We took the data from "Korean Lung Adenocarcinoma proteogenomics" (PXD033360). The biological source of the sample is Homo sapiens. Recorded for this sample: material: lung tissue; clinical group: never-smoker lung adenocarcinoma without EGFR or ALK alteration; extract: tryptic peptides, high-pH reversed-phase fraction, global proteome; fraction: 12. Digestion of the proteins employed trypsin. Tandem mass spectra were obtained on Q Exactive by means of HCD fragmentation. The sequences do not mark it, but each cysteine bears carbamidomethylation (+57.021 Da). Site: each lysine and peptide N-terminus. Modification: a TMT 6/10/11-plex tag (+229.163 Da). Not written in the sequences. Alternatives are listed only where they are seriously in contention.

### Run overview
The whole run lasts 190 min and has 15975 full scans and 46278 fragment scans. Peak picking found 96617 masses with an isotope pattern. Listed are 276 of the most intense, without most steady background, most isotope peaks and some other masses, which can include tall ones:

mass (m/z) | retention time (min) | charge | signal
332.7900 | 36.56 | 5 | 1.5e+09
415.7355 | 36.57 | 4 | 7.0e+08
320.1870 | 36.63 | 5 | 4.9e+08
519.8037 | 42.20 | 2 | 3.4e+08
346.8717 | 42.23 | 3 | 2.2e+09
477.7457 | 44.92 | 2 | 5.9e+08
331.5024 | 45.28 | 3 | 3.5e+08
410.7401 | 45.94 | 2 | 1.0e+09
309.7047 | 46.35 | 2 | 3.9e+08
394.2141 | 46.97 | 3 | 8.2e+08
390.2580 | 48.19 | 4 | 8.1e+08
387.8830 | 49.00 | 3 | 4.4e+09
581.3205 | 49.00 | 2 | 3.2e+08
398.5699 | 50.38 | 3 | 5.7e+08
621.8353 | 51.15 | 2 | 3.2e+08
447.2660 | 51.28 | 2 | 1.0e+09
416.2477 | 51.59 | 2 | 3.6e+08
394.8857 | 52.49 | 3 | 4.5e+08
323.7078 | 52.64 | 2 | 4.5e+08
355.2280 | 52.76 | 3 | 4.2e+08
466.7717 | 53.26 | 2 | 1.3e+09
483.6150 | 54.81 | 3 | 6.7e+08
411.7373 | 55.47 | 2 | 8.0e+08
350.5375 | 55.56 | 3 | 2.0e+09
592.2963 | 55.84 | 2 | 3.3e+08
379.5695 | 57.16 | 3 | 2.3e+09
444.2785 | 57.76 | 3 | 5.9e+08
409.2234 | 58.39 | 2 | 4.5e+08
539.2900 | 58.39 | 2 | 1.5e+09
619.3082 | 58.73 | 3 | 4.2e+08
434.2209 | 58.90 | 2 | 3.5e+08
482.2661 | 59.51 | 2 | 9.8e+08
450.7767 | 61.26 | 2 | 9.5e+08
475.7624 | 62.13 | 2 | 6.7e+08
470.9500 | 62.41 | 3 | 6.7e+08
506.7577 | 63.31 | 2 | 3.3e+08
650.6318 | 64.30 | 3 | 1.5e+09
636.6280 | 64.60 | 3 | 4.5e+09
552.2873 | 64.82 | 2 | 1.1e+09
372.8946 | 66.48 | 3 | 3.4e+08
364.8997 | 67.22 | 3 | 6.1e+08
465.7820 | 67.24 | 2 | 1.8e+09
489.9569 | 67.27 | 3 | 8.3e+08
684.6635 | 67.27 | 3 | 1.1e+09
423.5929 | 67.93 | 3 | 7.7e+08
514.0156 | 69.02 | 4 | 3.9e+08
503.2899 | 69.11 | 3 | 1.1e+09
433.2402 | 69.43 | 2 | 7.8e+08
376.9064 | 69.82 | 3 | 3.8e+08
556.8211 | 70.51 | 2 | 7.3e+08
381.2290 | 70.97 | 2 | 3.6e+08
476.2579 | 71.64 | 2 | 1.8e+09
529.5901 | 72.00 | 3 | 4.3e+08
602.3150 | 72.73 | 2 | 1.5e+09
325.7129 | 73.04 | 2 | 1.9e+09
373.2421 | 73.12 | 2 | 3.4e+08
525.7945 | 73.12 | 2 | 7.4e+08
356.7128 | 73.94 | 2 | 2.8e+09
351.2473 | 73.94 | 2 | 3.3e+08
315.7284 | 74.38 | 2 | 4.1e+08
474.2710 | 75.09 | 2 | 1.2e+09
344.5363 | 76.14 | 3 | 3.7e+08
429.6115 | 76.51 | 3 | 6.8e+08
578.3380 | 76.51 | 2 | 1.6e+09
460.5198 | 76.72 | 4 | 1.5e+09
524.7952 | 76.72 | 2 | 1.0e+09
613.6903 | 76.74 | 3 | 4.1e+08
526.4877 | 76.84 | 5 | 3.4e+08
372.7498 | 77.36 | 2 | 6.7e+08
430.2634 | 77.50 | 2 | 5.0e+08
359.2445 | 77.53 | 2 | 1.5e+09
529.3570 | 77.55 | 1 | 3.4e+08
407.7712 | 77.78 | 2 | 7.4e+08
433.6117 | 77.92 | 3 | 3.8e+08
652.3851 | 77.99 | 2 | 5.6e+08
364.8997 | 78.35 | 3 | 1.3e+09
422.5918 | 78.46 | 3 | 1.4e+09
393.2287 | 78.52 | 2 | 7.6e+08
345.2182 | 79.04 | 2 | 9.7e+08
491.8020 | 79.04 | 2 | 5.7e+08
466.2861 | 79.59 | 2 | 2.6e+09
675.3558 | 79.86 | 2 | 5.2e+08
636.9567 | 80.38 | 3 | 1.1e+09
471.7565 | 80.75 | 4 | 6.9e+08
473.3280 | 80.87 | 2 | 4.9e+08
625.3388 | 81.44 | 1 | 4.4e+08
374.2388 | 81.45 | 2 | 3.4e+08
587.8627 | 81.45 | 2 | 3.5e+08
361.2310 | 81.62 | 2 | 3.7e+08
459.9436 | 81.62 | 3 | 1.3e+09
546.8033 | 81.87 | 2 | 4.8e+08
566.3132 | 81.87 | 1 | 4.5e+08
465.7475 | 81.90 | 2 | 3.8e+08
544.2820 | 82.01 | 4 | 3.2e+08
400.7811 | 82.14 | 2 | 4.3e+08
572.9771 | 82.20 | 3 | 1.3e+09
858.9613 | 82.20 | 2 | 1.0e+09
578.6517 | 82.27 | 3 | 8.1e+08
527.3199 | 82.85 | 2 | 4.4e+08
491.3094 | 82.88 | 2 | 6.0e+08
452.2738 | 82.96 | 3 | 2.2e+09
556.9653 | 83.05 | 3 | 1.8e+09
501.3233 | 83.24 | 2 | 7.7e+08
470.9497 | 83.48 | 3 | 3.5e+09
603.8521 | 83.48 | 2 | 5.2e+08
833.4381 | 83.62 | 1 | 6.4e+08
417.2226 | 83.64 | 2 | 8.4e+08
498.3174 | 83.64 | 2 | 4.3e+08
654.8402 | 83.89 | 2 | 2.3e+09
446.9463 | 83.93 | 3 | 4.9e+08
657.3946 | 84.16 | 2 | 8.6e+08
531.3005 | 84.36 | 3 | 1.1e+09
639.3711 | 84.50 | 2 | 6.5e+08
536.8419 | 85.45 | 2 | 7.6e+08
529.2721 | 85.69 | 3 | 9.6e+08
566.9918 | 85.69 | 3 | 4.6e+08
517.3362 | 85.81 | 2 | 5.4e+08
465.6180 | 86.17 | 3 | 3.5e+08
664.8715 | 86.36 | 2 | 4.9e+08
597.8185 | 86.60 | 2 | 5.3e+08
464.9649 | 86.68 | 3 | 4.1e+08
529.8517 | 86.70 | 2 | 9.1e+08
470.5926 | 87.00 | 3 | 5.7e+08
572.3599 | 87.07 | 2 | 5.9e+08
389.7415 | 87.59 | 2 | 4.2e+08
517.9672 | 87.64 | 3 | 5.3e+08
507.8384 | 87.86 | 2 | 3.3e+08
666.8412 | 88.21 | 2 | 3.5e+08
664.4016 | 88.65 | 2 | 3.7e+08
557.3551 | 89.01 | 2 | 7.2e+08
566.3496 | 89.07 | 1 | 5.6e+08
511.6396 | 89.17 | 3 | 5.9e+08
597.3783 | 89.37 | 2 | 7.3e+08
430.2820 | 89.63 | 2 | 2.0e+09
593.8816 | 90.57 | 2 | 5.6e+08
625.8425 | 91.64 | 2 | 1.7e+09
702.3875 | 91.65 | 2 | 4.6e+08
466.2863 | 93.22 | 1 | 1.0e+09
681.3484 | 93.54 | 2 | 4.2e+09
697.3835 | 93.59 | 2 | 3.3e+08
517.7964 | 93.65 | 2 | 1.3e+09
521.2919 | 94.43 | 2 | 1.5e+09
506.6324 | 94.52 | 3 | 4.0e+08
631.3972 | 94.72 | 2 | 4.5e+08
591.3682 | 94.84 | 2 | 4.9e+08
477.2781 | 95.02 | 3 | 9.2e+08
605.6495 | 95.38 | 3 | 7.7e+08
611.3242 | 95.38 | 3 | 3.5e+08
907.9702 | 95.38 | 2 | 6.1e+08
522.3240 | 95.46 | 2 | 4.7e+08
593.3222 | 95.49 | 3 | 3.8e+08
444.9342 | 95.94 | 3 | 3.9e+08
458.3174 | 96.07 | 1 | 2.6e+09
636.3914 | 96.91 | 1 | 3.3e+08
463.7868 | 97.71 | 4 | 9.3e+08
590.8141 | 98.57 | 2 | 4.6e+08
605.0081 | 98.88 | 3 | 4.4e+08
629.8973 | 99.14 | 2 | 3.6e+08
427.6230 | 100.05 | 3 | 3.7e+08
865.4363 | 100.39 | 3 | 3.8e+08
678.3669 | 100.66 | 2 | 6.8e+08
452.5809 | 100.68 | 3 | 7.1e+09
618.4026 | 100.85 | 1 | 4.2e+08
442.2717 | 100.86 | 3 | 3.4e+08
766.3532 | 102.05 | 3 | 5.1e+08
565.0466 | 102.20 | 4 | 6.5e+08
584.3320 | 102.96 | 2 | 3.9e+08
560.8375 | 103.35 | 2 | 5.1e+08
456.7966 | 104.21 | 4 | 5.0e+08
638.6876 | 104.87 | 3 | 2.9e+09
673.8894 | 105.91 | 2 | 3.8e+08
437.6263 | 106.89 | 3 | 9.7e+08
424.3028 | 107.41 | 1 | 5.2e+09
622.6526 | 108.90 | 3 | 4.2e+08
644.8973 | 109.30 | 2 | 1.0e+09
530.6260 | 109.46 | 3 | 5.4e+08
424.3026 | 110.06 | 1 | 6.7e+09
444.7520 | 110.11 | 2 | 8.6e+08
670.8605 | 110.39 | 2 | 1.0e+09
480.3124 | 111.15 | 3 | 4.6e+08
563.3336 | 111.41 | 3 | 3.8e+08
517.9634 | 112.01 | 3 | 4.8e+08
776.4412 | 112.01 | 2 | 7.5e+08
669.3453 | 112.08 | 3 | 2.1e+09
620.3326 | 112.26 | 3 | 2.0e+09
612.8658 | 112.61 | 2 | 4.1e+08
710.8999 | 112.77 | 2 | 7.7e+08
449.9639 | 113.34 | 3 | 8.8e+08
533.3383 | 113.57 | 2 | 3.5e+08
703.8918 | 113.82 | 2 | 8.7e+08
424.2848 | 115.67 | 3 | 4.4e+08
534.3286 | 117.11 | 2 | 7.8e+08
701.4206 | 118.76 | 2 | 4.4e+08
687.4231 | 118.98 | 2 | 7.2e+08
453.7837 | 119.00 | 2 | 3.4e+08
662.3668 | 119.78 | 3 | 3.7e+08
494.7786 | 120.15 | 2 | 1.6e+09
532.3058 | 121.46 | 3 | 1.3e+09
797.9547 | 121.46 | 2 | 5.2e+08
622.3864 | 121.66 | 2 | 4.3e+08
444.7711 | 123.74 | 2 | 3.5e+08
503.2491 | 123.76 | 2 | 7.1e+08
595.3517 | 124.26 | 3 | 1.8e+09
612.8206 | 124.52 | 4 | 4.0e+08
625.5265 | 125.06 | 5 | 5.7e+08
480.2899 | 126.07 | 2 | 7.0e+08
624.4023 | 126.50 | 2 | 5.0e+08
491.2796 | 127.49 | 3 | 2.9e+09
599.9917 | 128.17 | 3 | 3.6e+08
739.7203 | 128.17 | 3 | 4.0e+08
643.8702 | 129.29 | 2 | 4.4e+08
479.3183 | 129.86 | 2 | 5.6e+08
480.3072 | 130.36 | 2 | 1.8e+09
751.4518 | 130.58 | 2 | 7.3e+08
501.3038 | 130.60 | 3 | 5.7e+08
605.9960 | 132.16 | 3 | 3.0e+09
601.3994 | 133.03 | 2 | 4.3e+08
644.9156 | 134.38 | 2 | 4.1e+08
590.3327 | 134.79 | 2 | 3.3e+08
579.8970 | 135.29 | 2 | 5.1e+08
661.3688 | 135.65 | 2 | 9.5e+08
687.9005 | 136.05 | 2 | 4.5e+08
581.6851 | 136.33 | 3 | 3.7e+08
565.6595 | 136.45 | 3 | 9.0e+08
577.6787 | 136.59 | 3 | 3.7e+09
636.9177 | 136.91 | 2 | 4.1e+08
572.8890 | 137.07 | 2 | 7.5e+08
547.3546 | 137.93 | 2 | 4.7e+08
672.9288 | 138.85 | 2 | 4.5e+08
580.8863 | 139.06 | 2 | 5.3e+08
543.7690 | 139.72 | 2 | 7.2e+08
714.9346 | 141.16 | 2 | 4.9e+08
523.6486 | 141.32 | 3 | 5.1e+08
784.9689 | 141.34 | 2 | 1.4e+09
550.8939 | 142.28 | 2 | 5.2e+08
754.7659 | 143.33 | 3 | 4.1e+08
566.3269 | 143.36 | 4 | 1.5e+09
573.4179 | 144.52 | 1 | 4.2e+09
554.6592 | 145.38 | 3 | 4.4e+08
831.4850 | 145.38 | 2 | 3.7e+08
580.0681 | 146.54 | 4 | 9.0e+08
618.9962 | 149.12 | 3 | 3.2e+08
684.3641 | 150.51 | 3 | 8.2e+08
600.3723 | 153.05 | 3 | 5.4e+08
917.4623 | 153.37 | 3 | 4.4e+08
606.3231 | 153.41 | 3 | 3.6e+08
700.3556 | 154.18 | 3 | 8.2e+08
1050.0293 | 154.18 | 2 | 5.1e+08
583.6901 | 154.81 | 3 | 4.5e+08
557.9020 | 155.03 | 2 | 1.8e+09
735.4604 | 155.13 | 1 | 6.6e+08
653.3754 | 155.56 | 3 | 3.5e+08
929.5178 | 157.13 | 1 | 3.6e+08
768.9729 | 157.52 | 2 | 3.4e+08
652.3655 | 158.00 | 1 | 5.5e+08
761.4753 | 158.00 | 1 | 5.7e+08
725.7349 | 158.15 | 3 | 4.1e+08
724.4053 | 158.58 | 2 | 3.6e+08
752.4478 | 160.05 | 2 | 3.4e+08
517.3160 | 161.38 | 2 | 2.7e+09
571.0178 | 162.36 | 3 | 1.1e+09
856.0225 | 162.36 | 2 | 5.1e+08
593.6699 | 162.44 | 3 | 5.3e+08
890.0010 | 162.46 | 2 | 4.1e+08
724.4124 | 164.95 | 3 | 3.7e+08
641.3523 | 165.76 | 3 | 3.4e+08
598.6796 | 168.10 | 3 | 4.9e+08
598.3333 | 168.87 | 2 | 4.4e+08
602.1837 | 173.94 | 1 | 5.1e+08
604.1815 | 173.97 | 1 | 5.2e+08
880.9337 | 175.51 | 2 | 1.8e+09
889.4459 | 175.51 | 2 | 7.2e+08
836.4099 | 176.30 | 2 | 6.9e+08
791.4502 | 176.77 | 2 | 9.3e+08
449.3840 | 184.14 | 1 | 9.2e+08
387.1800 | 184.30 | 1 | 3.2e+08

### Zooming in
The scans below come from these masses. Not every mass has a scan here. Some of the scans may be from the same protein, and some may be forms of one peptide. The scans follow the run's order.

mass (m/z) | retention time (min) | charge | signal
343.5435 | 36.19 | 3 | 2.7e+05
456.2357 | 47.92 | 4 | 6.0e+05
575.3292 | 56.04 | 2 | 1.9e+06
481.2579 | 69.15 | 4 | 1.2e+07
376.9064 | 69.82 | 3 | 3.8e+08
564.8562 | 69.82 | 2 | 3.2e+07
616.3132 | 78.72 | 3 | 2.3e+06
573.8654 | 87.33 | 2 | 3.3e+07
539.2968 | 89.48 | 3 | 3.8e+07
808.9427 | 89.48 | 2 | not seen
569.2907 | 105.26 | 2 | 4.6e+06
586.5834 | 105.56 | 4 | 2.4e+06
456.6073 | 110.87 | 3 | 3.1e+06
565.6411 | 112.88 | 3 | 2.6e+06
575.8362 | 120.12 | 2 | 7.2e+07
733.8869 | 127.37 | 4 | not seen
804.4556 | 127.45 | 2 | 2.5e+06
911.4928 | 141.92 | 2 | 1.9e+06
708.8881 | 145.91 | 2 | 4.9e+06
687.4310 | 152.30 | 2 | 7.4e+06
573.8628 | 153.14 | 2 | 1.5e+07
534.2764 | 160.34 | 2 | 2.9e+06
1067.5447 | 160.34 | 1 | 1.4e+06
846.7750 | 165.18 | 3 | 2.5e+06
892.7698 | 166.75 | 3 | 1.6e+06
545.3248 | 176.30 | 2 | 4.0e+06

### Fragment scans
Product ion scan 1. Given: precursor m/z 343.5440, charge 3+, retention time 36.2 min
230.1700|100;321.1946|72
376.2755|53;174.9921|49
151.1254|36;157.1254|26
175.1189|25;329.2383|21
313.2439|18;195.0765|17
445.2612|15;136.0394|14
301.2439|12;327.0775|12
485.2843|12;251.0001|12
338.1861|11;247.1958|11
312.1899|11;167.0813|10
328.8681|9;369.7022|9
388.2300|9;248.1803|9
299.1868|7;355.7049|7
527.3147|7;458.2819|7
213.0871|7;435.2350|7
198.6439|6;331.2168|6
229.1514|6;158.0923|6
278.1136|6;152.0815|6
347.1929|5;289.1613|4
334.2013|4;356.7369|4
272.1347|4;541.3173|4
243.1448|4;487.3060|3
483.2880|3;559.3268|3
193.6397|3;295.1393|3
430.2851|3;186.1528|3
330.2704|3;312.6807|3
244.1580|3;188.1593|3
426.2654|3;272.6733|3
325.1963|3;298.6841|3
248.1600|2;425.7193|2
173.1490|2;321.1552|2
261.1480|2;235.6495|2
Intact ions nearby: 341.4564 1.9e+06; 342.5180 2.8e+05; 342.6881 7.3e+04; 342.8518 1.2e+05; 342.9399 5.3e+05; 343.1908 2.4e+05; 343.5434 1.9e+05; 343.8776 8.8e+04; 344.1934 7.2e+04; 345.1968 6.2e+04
Match: RGTPVNR
Conf.: favoured, 75%
Identified fragments: 175.1189: y1 | 289.1613: y2 | 388.2300: y3 | 485.2843: y4 | 243.1448: y4(2+) | 193.6397: b1(2+) | 272.6733: b3(2+) | 158.0923: y1-NH3 | 272.1347: y2-NH3 | 426.2654: b2-NH3 | 527.3147: b3-NH3 | 230.1700: intact tag

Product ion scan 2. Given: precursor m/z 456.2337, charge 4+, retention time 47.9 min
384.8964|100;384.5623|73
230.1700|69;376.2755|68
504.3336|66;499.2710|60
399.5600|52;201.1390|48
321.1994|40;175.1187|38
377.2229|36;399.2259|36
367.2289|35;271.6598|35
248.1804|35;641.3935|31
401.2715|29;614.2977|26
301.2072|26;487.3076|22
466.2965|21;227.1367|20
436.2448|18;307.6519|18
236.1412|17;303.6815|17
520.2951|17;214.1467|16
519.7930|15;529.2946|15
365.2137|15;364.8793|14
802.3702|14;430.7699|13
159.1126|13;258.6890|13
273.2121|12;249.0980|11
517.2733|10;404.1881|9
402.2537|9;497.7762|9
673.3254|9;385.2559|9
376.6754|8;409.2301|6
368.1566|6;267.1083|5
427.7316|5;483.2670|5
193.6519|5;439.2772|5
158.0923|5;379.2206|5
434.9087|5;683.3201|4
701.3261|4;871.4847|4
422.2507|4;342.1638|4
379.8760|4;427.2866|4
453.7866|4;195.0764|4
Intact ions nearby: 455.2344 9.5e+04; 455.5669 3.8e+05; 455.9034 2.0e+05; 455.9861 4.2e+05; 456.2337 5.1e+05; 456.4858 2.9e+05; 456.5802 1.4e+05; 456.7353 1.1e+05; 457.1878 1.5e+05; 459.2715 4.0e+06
Match: AM(+15.99)DDSSVTEHQK
Conf.: secure, 99%
Identified fragments: 376.2755: y1 | 504.3336: y2 | 641.3935: y3 | 321.1994: y3(2+) | 871.4847: y5 | 436.2448: y5(2+) | 529.2946: y7(2+) | 301.2072: b1 | 487.3076: y2-NH3 | 427.7316: y5-NH3(2+) | 520.2951: y7-H2O(2+) | 499.2710: b3-CH4SO | 614.2977: b4-CH4SO | 701.3261: b5-CH4SO | 273.2121: a1 | 368.1566: int TEH | 230.1700: intact tag

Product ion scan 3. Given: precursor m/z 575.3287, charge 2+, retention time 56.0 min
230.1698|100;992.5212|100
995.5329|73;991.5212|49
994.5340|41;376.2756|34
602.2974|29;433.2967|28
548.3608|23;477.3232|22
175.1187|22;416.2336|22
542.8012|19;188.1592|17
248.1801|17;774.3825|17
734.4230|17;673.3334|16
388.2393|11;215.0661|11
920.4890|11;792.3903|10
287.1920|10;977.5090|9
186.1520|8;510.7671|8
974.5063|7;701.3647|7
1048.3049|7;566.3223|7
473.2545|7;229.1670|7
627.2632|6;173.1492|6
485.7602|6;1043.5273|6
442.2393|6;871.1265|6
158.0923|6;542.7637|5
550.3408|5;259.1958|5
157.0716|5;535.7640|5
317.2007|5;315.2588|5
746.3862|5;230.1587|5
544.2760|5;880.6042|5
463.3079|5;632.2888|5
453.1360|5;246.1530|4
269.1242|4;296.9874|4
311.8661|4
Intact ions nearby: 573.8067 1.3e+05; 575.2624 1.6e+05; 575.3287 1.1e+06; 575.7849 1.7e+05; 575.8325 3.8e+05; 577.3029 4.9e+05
Match: GEGEATK
Conf.: secure, 99%
Identified fragments: 376.2756: y1 | 477.3232: y2 | 548.3608: y3 | 734.4230: y5 | 287.1920: b1 | 416.2336: b2 | 473.2545: b3 | 602.2974: b4 | 673.3334: b5 | 774.3825: b6 | 259.1958: a1 | 388.2393: a2 | 746.3862: a6 | 566.3223: precursor-H2O(2+) | 230.1698: intact tag

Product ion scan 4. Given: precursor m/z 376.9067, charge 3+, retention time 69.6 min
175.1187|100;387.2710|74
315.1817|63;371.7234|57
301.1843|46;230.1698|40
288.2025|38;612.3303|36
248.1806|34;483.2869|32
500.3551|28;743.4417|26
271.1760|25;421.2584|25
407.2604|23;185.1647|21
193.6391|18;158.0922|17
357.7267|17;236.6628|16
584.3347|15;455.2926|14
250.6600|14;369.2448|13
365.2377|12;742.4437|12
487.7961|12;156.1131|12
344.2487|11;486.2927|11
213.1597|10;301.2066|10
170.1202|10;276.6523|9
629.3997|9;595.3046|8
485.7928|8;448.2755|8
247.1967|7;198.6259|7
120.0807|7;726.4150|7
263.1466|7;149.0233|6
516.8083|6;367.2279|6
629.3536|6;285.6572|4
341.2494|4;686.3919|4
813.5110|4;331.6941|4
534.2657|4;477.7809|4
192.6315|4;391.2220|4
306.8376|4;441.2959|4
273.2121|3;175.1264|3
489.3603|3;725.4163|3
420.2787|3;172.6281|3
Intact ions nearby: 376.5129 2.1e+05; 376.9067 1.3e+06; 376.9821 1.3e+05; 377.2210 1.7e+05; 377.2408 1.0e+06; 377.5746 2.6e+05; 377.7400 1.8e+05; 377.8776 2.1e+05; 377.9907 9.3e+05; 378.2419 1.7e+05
Match: RNELVIR
Conf.: secure, 99%
Identified fragments: 175.1187: y1 | 288.2025: y2 | 387.2710: y3 | 500.3551: y4 | 629.3997: y5 | 743.4417: y6 | 193.6391: b1(2+) | 250.6600: b2(2+) | 629.3536: b3 | 315.1817: b3(2+) | 742.4437: b4 | 371.7234: b4(2+) | 421.2584: b5(2+) | 158.0922: y1-NH3 | 271.1760: y2-NH3 | 726.4150: y6-NH3 | 483.2869: b2-NH3 | 612.3303: b3-NH3 | 725.4163: b4-NH3 | 185.1647: int LV-CO | 213.1597: int LV | 230.1698: intact tag

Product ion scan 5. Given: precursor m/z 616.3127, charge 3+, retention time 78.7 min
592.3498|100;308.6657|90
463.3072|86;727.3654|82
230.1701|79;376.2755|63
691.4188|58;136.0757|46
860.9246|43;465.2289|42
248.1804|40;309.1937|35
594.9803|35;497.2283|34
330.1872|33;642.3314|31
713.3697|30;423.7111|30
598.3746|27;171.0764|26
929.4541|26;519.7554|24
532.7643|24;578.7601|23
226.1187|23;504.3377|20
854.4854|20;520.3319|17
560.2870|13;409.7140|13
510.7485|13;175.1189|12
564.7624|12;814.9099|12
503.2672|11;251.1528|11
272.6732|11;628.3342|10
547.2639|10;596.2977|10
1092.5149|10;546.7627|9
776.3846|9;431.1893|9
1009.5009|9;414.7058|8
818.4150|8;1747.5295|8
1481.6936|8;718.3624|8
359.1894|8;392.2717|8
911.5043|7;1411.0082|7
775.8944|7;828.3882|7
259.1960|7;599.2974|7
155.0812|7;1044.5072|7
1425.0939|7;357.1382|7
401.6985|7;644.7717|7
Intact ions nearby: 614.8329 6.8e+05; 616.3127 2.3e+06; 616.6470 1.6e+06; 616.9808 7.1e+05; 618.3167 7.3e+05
Match: RDDETM(+15.99)YVESK
Conf.: secure, 99%
Identified fragments: 376.2755: y1 | 463.3072: y2 | 592.3498: y3 | 691.4188: y4 | 854.4854: y5 | 251.1528: b2(2+) | 308.6657: b3(2+) | 423.7111: b5(2+) | 497.2283: b6(2+) | 578.7601: b7(2+) | 599.2974: b3-NH3 | 414.7058: b5-H2O(2+) | 929.4541: b6-CH4SO | 1092.5149: b7-CH4SO | 594.9803: precursor-CH4SO(3+) | 136.0757: Y immonium | 230.1701: intact tag

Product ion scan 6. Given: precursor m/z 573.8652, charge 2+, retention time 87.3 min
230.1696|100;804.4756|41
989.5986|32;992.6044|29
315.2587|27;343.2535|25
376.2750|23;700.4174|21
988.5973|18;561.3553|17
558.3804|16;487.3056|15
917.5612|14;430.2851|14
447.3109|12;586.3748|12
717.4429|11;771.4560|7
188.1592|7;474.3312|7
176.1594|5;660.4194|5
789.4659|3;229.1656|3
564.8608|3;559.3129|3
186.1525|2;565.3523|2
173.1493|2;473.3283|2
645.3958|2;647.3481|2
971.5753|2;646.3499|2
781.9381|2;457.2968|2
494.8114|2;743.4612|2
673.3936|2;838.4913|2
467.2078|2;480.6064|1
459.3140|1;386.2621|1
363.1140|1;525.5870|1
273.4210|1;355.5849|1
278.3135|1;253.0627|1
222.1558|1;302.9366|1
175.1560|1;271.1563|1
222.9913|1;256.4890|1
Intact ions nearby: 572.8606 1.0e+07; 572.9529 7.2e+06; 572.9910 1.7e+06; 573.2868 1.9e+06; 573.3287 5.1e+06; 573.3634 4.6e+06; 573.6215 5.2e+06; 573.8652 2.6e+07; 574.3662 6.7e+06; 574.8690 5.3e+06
Match: ISGVNAK
Conf.: secure, 99%
Identified fragments: 376.2750: y1 | 447.3109: y2 | 561.3553: y3 | 660.4194: y4 | 717.4429: y5 | 804.4756: y6 | 343.2535: b1 | 430.2851: b2 | 487.3056: b3 | 586.3748: b4 | 700.4174: b5 | 771.4560: b6 | 315.2587: a1 | 459.3140: a3 | 558.3804: a4 | 743.4612: a6 | 564.8608: precursor-H2O(2+) | 565.3523: precursor-NH3(2+) | 230.1696: intact tag

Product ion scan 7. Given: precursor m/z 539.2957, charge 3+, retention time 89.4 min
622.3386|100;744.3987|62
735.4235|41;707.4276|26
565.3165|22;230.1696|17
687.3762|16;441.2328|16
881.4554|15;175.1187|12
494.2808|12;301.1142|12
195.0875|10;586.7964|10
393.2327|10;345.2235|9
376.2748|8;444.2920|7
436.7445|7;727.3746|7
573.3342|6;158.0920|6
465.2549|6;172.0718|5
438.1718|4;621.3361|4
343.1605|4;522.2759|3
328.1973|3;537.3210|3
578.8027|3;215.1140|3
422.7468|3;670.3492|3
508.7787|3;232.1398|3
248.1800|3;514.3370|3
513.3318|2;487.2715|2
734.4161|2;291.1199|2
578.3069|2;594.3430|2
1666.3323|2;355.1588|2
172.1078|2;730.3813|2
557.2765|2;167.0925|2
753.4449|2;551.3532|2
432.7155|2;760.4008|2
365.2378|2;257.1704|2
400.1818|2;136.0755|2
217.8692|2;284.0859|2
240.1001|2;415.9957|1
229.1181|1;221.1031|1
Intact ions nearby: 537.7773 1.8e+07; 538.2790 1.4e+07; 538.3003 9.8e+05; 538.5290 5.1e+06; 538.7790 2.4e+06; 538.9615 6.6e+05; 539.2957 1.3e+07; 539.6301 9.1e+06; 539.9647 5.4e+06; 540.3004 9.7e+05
Match: YTAGIHGNEVLGR
Conf.: secure, 99%
Identified fragments: 175.1187: y1 | 232.1398: y2 | 345.2235: y3 | 444.2920: y4 | 573.3342: y5 | 687.3762: y6 | 744.3987: y7 | 881.4554: y8 | 441.2328: y8(2+) | 393.2327: b1 | 494.2808: b2 | 565.3165: b3 | 622.3386: b4 | 735.4235: b5 | 436.7445: b6(2+) | 465.2549: b7(2+) | 522.2759: b8(2+) | 586.7964: b9(2+) | 158.0920: y1-NH3 | 215.1140: y2-NH3 | 328.1973: y3-NH3 | 670.3492: y6-NH3 | 727.3746: y7-NH3 | 432.7155: y8-NH3(2+) | 365.2378: a1 | 537.3210: a3 | 594.3430: a4 | 707.4276: a5 | 167.0925: int HG-CO | 172.0718: int GN | 195.0875: int HG | 229.1181: int EV | 301.1142: int GNE | 343.1605: int NEV | 400.1818: int GNEV | 438.1718: int HGNE | 136.0755: Y immonium | 230.1696: intact tag

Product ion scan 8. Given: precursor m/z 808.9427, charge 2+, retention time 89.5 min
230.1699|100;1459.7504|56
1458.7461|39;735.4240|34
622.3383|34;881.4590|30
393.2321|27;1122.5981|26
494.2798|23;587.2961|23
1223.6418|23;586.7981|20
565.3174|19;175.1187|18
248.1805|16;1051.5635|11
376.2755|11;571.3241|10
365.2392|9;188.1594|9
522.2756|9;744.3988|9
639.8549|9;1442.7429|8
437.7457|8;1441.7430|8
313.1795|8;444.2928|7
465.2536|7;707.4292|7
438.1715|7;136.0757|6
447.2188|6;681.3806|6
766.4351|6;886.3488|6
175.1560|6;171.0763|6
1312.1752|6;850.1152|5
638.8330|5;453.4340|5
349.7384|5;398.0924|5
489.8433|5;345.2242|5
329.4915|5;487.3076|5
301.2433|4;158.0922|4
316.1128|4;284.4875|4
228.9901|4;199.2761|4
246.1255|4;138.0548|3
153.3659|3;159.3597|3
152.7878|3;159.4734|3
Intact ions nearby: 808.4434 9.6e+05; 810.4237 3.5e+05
Match: YTAGIHGNEVLGR selected as M+1
Conf.: secure, 99%
Identified fragments: 175.1187: y1 | 345.2242: y3 | 444.2928: y4 | 744.3988: y7 | 881.4590: y8 | 1051.5635: y10 | 1122.5981: y11 | 1223.6418: y12 | 393.2321: b1 | 494.2798: b2 | 565.3174: b3 | 622.3383: b4 | 735.4240: b5 | 465.2536: b7(2+) | 522.2756: b8(2+) | 586.7981: b9(2+) | 158.0922: y1-NH3 | 365.2392: a1 | 707.4292: a5 | 438.1715: int HGNE | 136.0757: Y immonium | 230.1699: intact tag | 587.2961: b9(2+) iso1

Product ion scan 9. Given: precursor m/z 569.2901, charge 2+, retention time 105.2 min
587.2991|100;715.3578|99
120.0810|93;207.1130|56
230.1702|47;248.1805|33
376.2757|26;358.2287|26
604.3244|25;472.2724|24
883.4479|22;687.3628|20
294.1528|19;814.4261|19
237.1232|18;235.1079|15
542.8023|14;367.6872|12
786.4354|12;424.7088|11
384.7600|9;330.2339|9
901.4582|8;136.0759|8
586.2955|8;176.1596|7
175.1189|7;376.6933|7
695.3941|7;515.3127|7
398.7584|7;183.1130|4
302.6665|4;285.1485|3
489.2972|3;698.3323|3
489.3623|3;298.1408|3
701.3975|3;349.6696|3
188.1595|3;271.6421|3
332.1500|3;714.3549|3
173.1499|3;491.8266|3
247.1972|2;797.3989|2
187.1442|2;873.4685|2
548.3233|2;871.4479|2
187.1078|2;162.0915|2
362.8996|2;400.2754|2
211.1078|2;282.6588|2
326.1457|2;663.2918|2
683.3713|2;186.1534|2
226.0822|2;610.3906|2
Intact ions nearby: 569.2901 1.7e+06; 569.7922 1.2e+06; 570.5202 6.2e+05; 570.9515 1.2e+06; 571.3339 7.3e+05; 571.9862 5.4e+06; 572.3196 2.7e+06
Match: QNDQVSFA
Conf.: secure, 98%
Identified fragments: 237.1232: y2 | 358.2287: b1 | 472.2724: b2 | 587.2991: b3 | 715.3578: b4 | 814.4261: b5 | 901.4582: b6 | 698.3323: b4-NH3 | 797.3989: b5-NH3 | 883.4479: b6-H2O | 330.2339: a1 | 687.3628: a4 | 786.4354: a5 | 873.4685: a6 | 187.1078: int VS | 207.1130: int SF-CO | 235.1079: int SF | 120.0810: F immonium | 230.1702: intact tag

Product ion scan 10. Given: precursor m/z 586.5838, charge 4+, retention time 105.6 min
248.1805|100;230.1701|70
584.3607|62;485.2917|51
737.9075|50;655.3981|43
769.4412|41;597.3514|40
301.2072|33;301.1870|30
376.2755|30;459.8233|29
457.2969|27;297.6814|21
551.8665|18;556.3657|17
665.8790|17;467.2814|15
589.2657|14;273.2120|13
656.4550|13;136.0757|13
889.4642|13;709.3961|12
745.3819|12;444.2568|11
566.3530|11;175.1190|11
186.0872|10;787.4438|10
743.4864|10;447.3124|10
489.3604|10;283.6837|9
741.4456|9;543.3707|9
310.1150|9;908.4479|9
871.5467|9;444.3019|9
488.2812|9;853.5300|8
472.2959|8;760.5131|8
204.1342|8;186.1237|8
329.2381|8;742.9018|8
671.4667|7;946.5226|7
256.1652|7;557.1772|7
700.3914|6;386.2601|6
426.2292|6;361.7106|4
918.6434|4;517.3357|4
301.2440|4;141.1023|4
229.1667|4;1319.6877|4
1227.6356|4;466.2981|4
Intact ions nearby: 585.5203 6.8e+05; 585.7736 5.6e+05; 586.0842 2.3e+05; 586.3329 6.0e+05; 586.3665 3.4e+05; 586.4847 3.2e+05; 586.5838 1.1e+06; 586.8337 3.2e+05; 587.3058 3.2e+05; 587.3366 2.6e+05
Match: unassigned

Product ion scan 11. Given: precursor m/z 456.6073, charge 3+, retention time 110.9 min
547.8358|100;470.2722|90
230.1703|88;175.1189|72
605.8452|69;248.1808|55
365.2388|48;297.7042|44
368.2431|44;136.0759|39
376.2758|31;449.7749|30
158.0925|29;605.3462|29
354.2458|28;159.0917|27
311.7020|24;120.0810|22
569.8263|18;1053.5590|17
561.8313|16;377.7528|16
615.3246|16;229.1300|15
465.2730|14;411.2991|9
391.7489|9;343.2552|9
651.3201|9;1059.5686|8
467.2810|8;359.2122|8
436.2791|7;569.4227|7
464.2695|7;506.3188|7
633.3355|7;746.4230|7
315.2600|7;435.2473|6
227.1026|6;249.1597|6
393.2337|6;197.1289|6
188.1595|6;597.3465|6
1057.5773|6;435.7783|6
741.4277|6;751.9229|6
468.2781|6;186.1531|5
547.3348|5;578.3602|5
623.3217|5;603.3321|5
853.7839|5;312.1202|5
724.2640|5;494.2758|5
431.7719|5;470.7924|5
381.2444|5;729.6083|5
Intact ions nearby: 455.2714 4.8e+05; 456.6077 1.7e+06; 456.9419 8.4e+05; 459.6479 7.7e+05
Match: unidentified

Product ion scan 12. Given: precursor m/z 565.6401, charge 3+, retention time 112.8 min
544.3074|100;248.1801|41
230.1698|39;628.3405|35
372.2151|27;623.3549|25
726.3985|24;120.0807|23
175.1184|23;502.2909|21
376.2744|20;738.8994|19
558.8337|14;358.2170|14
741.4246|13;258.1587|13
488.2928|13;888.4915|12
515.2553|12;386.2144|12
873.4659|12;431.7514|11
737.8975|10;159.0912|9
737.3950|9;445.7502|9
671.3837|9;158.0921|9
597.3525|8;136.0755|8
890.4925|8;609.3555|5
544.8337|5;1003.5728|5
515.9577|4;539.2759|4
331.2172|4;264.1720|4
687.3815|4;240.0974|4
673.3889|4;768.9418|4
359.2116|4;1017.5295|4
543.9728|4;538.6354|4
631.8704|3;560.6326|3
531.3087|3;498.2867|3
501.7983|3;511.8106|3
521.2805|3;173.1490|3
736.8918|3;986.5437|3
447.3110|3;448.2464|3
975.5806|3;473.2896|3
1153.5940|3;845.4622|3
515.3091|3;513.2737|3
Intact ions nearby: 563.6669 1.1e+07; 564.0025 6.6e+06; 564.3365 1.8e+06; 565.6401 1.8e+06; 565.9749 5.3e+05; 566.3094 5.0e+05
Match: ERVEFILEQM(+15.99)R
Conf.: secure, 99%
Identified fragments: 175.1184: y1 | 359.2116: b1 | 515.3091: b2 | 258.1587: b2(2+) | 372.2151: b4(2+) | 890.4925: b5 | 445.7502: b5(2+) | 1003.5728: b6 | 502.2909: b6(2+) | 558.8337: b7(2+) | 623.3549: b8(2+) | 687.3815: b9(2+) | 158.0921: y1-NH3 | 386.2144: y3-CH4SO | 515.2553: y4-CH4SO | 628.3405: y5-CH4SO | 741.4246: y6-CH4SO | 888.4915: y7-CH4SO | 1017.5295: y8-CH4SO | 498.2867: b2-NH3 | 597.3525: b3-NH3 | 726.3985: b4-NH3 | 873.4659: b5-NH3 | 986.5437: b6-NH3 | 331.2172: a1 | 975.5806: a6 | 544.3074: precursor-CH4SO(3+) | 120.0807: F immonium | 230.1698: intact tag

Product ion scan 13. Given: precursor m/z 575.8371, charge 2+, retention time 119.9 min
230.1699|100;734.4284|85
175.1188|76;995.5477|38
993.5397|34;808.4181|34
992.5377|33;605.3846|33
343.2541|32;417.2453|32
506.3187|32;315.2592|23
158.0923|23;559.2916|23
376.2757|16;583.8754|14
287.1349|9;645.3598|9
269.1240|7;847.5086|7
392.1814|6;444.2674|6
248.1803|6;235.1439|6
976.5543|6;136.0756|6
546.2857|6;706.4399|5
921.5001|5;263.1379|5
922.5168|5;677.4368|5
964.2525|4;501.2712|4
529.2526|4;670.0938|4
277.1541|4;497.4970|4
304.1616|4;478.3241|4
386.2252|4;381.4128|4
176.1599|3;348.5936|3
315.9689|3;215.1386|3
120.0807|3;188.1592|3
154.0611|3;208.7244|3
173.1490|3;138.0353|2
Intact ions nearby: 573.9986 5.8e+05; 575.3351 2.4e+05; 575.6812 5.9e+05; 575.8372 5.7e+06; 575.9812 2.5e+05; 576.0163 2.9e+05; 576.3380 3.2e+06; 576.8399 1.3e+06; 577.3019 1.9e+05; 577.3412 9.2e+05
Match: IYVEIER
Conf.: secure, 99%
Identified fragments: 175.1188: y1 | 304.1616: y2 | 417.2453: y3 | 546.2857: y4 | 645.3598: y5 | 808.4181: y6 | 343.2541: b1 | 506.3187: b2 | 605.3846: b3 | 734.4284: b4 | 847.5086: b5 | 976.5543: b6 | 158.0923: y1-NH3 | 287.1349: y2-NH3 | 315.2592: a1 | 478.3241: a2 | 235.1439: int YV-CO | 263.1379: int YV | 392.1814: int YVE | 136.0756: Y immonium | 230.1699: intact tag

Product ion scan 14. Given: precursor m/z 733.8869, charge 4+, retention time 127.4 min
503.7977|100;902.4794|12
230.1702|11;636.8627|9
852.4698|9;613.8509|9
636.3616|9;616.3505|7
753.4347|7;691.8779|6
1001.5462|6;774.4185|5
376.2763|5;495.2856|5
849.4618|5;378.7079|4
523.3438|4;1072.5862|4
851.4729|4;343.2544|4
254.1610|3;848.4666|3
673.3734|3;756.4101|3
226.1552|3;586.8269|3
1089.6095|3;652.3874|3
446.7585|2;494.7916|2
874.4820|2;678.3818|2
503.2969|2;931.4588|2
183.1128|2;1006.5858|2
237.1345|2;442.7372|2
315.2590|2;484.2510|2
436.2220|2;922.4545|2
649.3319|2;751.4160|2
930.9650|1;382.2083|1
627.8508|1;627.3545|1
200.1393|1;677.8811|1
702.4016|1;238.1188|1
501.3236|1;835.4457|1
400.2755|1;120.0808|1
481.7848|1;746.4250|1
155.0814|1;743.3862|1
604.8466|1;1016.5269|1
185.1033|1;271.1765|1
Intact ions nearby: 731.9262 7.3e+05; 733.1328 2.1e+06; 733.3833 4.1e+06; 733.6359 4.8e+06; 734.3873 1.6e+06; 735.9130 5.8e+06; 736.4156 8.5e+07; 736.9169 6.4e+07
Match: no reliable match
Seems to contain ions of: IGTDGTQVAM(+15.99)VQFTDDPRTEFK [z=4] - 376.2763: y1 | 400.2755: b2 | 501.3236: b3 | 523.3438: y2 | 616.3505: b4 | 652.3874: y3 | 673.3734: b5 | 753.4347: y4 | 774.4185: b6 | 902.4794: b7 | 1001.5462: b8 | 1006.5858: y6 | 1072.5862: b9

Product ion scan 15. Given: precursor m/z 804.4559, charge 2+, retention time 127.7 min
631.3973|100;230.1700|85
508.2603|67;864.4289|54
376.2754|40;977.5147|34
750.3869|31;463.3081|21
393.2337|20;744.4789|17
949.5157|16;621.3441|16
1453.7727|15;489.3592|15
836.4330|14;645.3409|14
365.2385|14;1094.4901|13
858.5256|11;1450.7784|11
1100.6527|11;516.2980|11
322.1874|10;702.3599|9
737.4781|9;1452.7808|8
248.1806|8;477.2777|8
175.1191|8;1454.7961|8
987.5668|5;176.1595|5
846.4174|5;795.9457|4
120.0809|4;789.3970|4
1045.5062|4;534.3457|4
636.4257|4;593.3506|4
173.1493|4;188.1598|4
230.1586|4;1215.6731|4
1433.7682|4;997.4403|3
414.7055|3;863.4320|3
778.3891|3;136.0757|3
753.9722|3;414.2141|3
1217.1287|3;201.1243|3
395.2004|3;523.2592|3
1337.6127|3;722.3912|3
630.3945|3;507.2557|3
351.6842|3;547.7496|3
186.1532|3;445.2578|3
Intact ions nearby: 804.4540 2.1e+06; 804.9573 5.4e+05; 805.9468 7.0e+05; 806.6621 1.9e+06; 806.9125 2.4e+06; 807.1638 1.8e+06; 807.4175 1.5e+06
Match: YDLENLPASK
Conf.: secure, 99%
Identified fragments: 376.2754: y1 | 463.3081: y2 | 534.3457: y3 | 631.3973: y4 | 744.4789: y5 | 858.5256: y6 | 987.5668: y7 | 1100.6527: y8 | 1215.6731: y9 | 393.2337: b1 | 508.2603: b2 | 621.3441: b3 | 750.3869: b4 | 864.4289: b5 | 977.5147: b6 | 846.4174: b5-H2O | 365.2385: a1 | 593.3506: a3 | 722.3912: a4 | 836.4330: a5 | 949.5157: a6 | 795.9457: precursor-NH3(2+) | 136.0757: Y immonium | 230.1700: intact tag

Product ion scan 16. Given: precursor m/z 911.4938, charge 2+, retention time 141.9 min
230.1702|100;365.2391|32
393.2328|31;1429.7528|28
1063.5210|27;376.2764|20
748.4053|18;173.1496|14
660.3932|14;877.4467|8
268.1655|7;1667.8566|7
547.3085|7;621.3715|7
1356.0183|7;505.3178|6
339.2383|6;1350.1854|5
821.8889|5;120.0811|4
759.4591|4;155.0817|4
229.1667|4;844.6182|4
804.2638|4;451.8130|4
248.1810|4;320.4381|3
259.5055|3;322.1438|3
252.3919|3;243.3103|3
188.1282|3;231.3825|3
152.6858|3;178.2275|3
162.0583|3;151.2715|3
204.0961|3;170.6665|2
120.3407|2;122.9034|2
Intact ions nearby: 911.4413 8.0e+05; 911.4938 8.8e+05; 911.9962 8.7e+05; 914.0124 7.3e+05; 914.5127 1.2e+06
Match: YPGLVWENEEK
Conf.: secure, 99%
Identified fragments: 376.2764: y1 | 505.3178: y2 | 748.4053: y4 | 877.4467: y5 | 1063.5210: y6 | 1429.7528: y10 | 393.2328: b1 | 547.3085: b3 | 660.3932: b4 | 759.4591: b5 | 365.2391: a1 | 155.0817: int PG | 268.1655: int PGL | 230.1702: intact tag

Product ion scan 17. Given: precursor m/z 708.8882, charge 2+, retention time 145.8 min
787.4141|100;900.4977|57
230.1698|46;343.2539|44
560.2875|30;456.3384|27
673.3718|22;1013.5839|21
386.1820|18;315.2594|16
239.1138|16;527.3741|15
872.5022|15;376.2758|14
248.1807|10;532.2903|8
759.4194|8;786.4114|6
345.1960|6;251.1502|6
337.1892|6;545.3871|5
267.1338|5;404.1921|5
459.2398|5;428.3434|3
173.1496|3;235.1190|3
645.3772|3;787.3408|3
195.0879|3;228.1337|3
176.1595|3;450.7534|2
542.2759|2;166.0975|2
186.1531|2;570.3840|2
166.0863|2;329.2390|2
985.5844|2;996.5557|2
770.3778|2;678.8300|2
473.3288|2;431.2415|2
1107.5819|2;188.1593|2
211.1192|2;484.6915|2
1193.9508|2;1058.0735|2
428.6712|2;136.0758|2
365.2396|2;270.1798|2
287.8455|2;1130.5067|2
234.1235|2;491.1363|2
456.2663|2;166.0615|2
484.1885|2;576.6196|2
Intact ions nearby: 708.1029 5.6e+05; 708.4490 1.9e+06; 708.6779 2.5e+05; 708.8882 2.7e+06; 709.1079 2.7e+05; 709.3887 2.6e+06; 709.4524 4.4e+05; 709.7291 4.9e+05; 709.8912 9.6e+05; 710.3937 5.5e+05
Match: DNTINLIHTF
Conf.: secure, 99%
Identified fragments: 166.0863: y1 | 267.1338: y2 | 404.1921: y3 | 345.1960: b1 | 459.2398: b2 | 560.2875: b3 | 673.3718: b4 | 787.4141: b5 | 900.4977: b6 | 1013.5839: b7 | 386.1820: y3-H2O | 542.2759: b3-H2O | 996.5557: b7-NH3 | 431.2415: a2 | 532.2903: a3 | 645.3772: a4 | 759.4194: a5 | 872.5022: a6 | 985.5844: a7 | 211.1192: int HT-CO | 228.1337: int IN | 239.1138: int HT | 251.1502: int IH | 230.1698: intact tag

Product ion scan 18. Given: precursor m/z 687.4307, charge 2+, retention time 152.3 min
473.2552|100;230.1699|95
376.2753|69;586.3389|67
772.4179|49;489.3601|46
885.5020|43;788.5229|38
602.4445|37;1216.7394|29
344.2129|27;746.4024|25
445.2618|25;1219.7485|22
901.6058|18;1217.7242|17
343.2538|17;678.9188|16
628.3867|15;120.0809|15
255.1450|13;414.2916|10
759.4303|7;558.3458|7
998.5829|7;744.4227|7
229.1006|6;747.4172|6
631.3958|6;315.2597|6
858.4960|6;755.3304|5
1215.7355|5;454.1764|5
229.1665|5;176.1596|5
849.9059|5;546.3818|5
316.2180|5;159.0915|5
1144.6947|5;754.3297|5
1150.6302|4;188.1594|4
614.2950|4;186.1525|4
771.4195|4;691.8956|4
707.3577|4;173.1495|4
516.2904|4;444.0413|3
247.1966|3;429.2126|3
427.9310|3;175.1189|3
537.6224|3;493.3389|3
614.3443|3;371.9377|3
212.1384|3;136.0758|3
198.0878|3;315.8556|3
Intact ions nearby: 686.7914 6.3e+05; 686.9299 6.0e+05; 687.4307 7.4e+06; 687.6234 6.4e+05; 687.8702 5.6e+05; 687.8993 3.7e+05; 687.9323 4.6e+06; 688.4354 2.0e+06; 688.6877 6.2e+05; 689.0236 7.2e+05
Match: NEIWLLK
Conf.: secure, 99%
Identified fragments: 376.2753: y1 | 489.3601: y2 | 602.4445: y3 | 788.5229: y4 | 901.6058: y5 | 344.2129: b1 | 473.2552: b2 | 586.3389: b3 | 772.4179: b4 | 885.5020: b5 | 998.5829: b6 | 316.2180: a1 | 445.2618: a2 | 558.3458: a3 | 744.4227: a4 | 678.9188: precursor-NH3(2+) | 429.2126: int EIW | 159.0915: W immonium | 230.1699: intact tag

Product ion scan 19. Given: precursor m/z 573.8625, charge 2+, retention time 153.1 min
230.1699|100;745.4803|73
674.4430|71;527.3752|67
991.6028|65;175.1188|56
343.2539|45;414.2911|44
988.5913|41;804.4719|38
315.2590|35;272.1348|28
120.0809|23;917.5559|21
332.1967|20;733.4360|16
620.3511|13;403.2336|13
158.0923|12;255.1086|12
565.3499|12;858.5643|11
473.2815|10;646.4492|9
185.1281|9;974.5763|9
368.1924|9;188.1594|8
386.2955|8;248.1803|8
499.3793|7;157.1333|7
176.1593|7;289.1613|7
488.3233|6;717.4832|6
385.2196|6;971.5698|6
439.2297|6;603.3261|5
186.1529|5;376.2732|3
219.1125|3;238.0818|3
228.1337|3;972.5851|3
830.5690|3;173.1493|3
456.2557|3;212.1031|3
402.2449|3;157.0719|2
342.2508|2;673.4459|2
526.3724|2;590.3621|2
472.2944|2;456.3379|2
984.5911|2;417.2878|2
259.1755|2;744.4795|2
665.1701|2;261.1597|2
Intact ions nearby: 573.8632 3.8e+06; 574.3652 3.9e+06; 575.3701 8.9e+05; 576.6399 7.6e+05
Match: LALFALNR
Conf.: secure, 99%
Identified fragments: 175.1188: y1 | 289.1613: y2 | 402.2449: y3 | 473.2815: y4 | 620.3511: y5 | 733.4360: y6 | 804.4719: y7 | 343.2539: b1 | 414.2911: b2 | 527.3752: b3 | 674.4430: b4 | 745.4803: b5 | 858.5643: b6 | 158.0923: y1-NH3 | 272.1348: y2-NH3 | 385.2196: y3-NH3 | 456.2557: y4-NH3 | 603.3261: y5-NH3 | 315.2590: a1 | 386.2955: a2 | 499.3793: a3 | 646.4492: a4 | 717.4832: a5 | 830.5690: a6 | 565.3499: precursor-NH3(2+) | 157.1333: int AL-CO | 185.1281: int AL | 219.1125: int FA | 228.1337: int LN | 261.1597: int LF | 332.1967: int ALF | 403.2336: int ALFA | 120.0809: F immonium | 230.1699: intact tag

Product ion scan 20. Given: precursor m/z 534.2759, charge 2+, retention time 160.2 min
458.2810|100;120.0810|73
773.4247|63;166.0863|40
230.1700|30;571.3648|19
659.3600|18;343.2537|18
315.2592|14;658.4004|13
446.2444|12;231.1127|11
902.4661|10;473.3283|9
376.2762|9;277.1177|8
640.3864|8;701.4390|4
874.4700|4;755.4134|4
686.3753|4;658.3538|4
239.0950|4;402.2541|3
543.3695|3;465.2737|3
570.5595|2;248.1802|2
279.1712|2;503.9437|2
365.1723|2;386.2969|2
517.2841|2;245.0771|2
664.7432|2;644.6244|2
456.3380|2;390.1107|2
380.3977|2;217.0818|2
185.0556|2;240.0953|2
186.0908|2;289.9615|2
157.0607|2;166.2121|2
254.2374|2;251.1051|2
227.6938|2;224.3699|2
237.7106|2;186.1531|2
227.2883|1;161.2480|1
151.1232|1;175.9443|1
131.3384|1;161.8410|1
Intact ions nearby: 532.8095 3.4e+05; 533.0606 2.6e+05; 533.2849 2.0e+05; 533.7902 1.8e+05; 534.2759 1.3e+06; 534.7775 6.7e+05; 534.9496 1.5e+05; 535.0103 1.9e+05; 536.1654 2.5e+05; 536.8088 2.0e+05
Match: LDISDEF
Conf.: secure, 98%
Identified fragments: 166.0863: y1 | 343.2537: b1 | 458.2810: b2 | 571.3648: b3 | 658.4004: b4 | 773.4247: b5 | 902.4661: b6 | 277.1177: y2-H2O | 640.3864: b4-H2O | 755.4134: b5-H2O | 315.2592: a1 | 543.3695: a3 | 874.4700: a6 | 217.0818: int DE-CO | 245.0771: int DE | 120.0810: F immonium | 230.1700: intact tag

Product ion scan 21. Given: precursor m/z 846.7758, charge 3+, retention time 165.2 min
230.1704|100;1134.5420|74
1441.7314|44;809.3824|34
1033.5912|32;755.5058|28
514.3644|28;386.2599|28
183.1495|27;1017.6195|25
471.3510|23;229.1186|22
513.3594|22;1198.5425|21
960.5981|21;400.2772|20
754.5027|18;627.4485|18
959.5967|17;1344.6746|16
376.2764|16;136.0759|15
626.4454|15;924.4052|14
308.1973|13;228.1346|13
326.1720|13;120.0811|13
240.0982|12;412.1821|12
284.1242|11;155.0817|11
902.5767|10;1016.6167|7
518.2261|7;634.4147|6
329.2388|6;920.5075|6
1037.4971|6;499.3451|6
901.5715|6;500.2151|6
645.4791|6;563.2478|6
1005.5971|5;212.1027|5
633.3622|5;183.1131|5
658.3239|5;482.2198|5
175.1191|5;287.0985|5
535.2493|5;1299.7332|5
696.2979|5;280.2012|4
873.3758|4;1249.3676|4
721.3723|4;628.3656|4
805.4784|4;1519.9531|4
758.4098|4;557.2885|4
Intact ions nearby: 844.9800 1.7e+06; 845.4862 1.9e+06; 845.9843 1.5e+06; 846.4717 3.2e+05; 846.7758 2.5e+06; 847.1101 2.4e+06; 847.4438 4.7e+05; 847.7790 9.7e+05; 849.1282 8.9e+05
Match: unknown

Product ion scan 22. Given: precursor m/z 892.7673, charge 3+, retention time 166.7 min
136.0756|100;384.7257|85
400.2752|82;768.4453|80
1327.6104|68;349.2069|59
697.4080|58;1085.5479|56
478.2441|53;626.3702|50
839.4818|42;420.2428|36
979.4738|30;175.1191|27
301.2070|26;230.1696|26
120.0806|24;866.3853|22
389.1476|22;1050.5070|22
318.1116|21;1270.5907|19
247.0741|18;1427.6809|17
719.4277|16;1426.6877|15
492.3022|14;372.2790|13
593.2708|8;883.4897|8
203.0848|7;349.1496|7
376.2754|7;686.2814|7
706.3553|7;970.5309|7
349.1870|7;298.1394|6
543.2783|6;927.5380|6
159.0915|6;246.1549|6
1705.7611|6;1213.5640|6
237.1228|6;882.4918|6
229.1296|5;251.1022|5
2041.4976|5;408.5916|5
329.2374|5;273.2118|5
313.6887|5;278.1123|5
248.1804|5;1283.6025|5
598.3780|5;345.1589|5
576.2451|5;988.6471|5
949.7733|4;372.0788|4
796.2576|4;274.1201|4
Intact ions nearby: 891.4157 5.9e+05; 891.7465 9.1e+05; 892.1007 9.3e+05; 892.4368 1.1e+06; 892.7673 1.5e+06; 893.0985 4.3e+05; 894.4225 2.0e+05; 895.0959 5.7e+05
Match: AVPEAAAMDYVGGYALCLDMTAR selected as M+2
Conf.: secure, 99%
Identified fragments: 175.1191: y1 | 246.1549: y2 | 478.2441: y4 | 593.2708: y5 | 706.3553: y6 | 866.3853: y7 | 979.4738: y8 | 1050.5070: y9 | 1213.5640: y10 | 1270.5907: y11 | 1327.6104: y12 | 1426.6877: y13 | 301.2070: b1 | 400.2752: b2 | 626.3702: b4 | 697.4080: b5 | 768.4453: b6 | 839.4818: b7 | 970.5309: b8 | 1085.5479: b9 | 229.1296: y2-NH3 | 576.2451: y5-NH3 | 273.2118: a1 | 372.2790: a2 | 598.3780: a4 | 203.0848: int AM | 247.0741: int MD | 274.1201: int LC | 278.1123: int GGY | 298.1394: int PEA | 318.1116: int AMD | 345.1589: int ALC | 349.1496: int GGYA | 389.1476: int CLD | 136.0756: Y immonium | 230.1696: intact tag | 1427.6809: y13 iso1

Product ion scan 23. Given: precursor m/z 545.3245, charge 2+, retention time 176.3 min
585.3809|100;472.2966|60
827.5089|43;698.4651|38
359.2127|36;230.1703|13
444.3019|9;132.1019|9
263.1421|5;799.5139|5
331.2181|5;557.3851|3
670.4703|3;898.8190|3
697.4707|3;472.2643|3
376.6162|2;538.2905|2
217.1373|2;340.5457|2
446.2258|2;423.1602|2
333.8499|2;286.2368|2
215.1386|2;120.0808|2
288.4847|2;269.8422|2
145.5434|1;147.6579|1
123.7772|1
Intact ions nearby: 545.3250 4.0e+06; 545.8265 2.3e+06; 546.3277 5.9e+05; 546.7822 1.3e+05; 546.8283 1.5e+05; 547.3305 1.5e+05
Match: EILLEMI
Conf.: secure, 99%
Identified fragments: 132.1019: y1 | 263.1421: y2 | 359.2127: b1 | 472.2966: b2 | 585.3809: b3 | 698.4651: b4 | 827.5089: b5 | 331.2181: a1 | 444.3019: a2 | 557.3851: a3 | 670.4703: a4 | 799.5139: a5 | 230.1703: intact tag

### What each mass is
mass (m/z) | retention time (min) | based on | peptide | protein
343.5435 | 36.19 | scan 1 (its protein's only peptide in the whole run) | RGTPVNR (uncertain) | ARID3A (or a close relative), if the peptide is right (rests on one peptide)
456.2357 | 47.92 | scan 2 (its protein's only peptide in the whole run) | AM(+15.99)DDSSVTEHQK | CRAT (rests on one peptide)
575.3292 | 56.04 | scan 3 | GEGEATK | G6PD
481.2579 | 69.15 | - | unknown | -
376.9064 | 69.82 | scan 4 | RNELVIR | G6PD
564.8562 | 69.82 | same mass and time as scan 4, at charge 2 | RNELVIR | G6PD
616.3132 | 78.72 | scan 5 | RDDETM(+15.99)YVESK | ARPC2
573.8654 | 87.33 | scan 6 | ISGVNAK | EHD4
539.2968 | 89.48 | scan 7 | YTAGIHGNEVLGR | AEBP1
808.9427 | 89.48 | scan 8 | YTAGIHGNEVLGR selected as M+1 | AEBP1
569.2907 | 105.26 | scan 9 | QNDQVSFA | KTN1
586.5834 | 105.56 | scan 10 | unknown | -
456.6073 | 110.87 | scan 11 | unknown | -
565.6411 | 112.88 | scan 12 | ERVEFILEQM(+15.99)R | PSMD12
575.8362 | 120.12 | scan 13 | IYVEIER | PSMD12
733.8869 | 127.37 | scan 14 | unknown | -
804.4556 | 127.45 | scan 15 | YDLENLPASK | ARPC2
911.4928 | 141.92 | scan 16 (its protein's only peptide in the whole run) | YPGLVWENEEK | IRF4 (rests on one peptide)
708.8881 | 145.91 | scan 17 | DNTINLIHTF | ARPC2
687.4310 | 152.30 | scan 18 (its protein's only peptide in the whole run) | NEIWLLK | HEBP1 (rests on one peptide)
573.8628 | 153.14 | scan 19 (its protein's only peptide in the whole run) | LALFALNR | PEPD (rests on one peptide)
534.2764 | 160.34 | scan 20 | LDISDEF | EHD4 (or a close relative)
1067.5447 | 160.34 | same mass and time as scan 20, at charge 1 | LDISDEF | EHD4 (or a close relative)
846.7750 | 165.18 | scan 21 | unknown | -
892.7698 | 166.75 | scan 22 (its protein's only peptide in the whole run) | AVPEAAAMDYVGGYALCLDMTAR selected as M+2 | FAHD1 (rests on one peptide)
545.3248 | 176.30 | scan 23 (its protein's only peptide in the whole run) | EILLEMI | BAG2 (rests on one peptide)

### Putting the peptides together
- Scans 3 and 4: 2 peptides of Glucose-6-phosphate 1-dehydrogenase (G6PD, P11413). These scans cover residues 314-320 and 387-393 of its 515 residues.
- Scans 5, 15 and 17: 3 peptides of Actin-related protein 2/3 complex subunit 2 (ARPC2, O15144). These scans cover residues 97-106, 147-157 and 238-247 of its 300 residues.
- Scans 6 and 20: 2 peptides of EH domain-containing protein 4 (EHD4, Q9H223). These scans cover residues 197-203 and 465-471 of its 541 residues. 1 of the peptides could also come from a close relative.
- Scans 12 and 13: 2 peptides of 26S proteasome non-ATPase regulatory subunit 12 (PSMD12, O00232). These scans cover residues 136-142 and 181-191 of its 456 residues.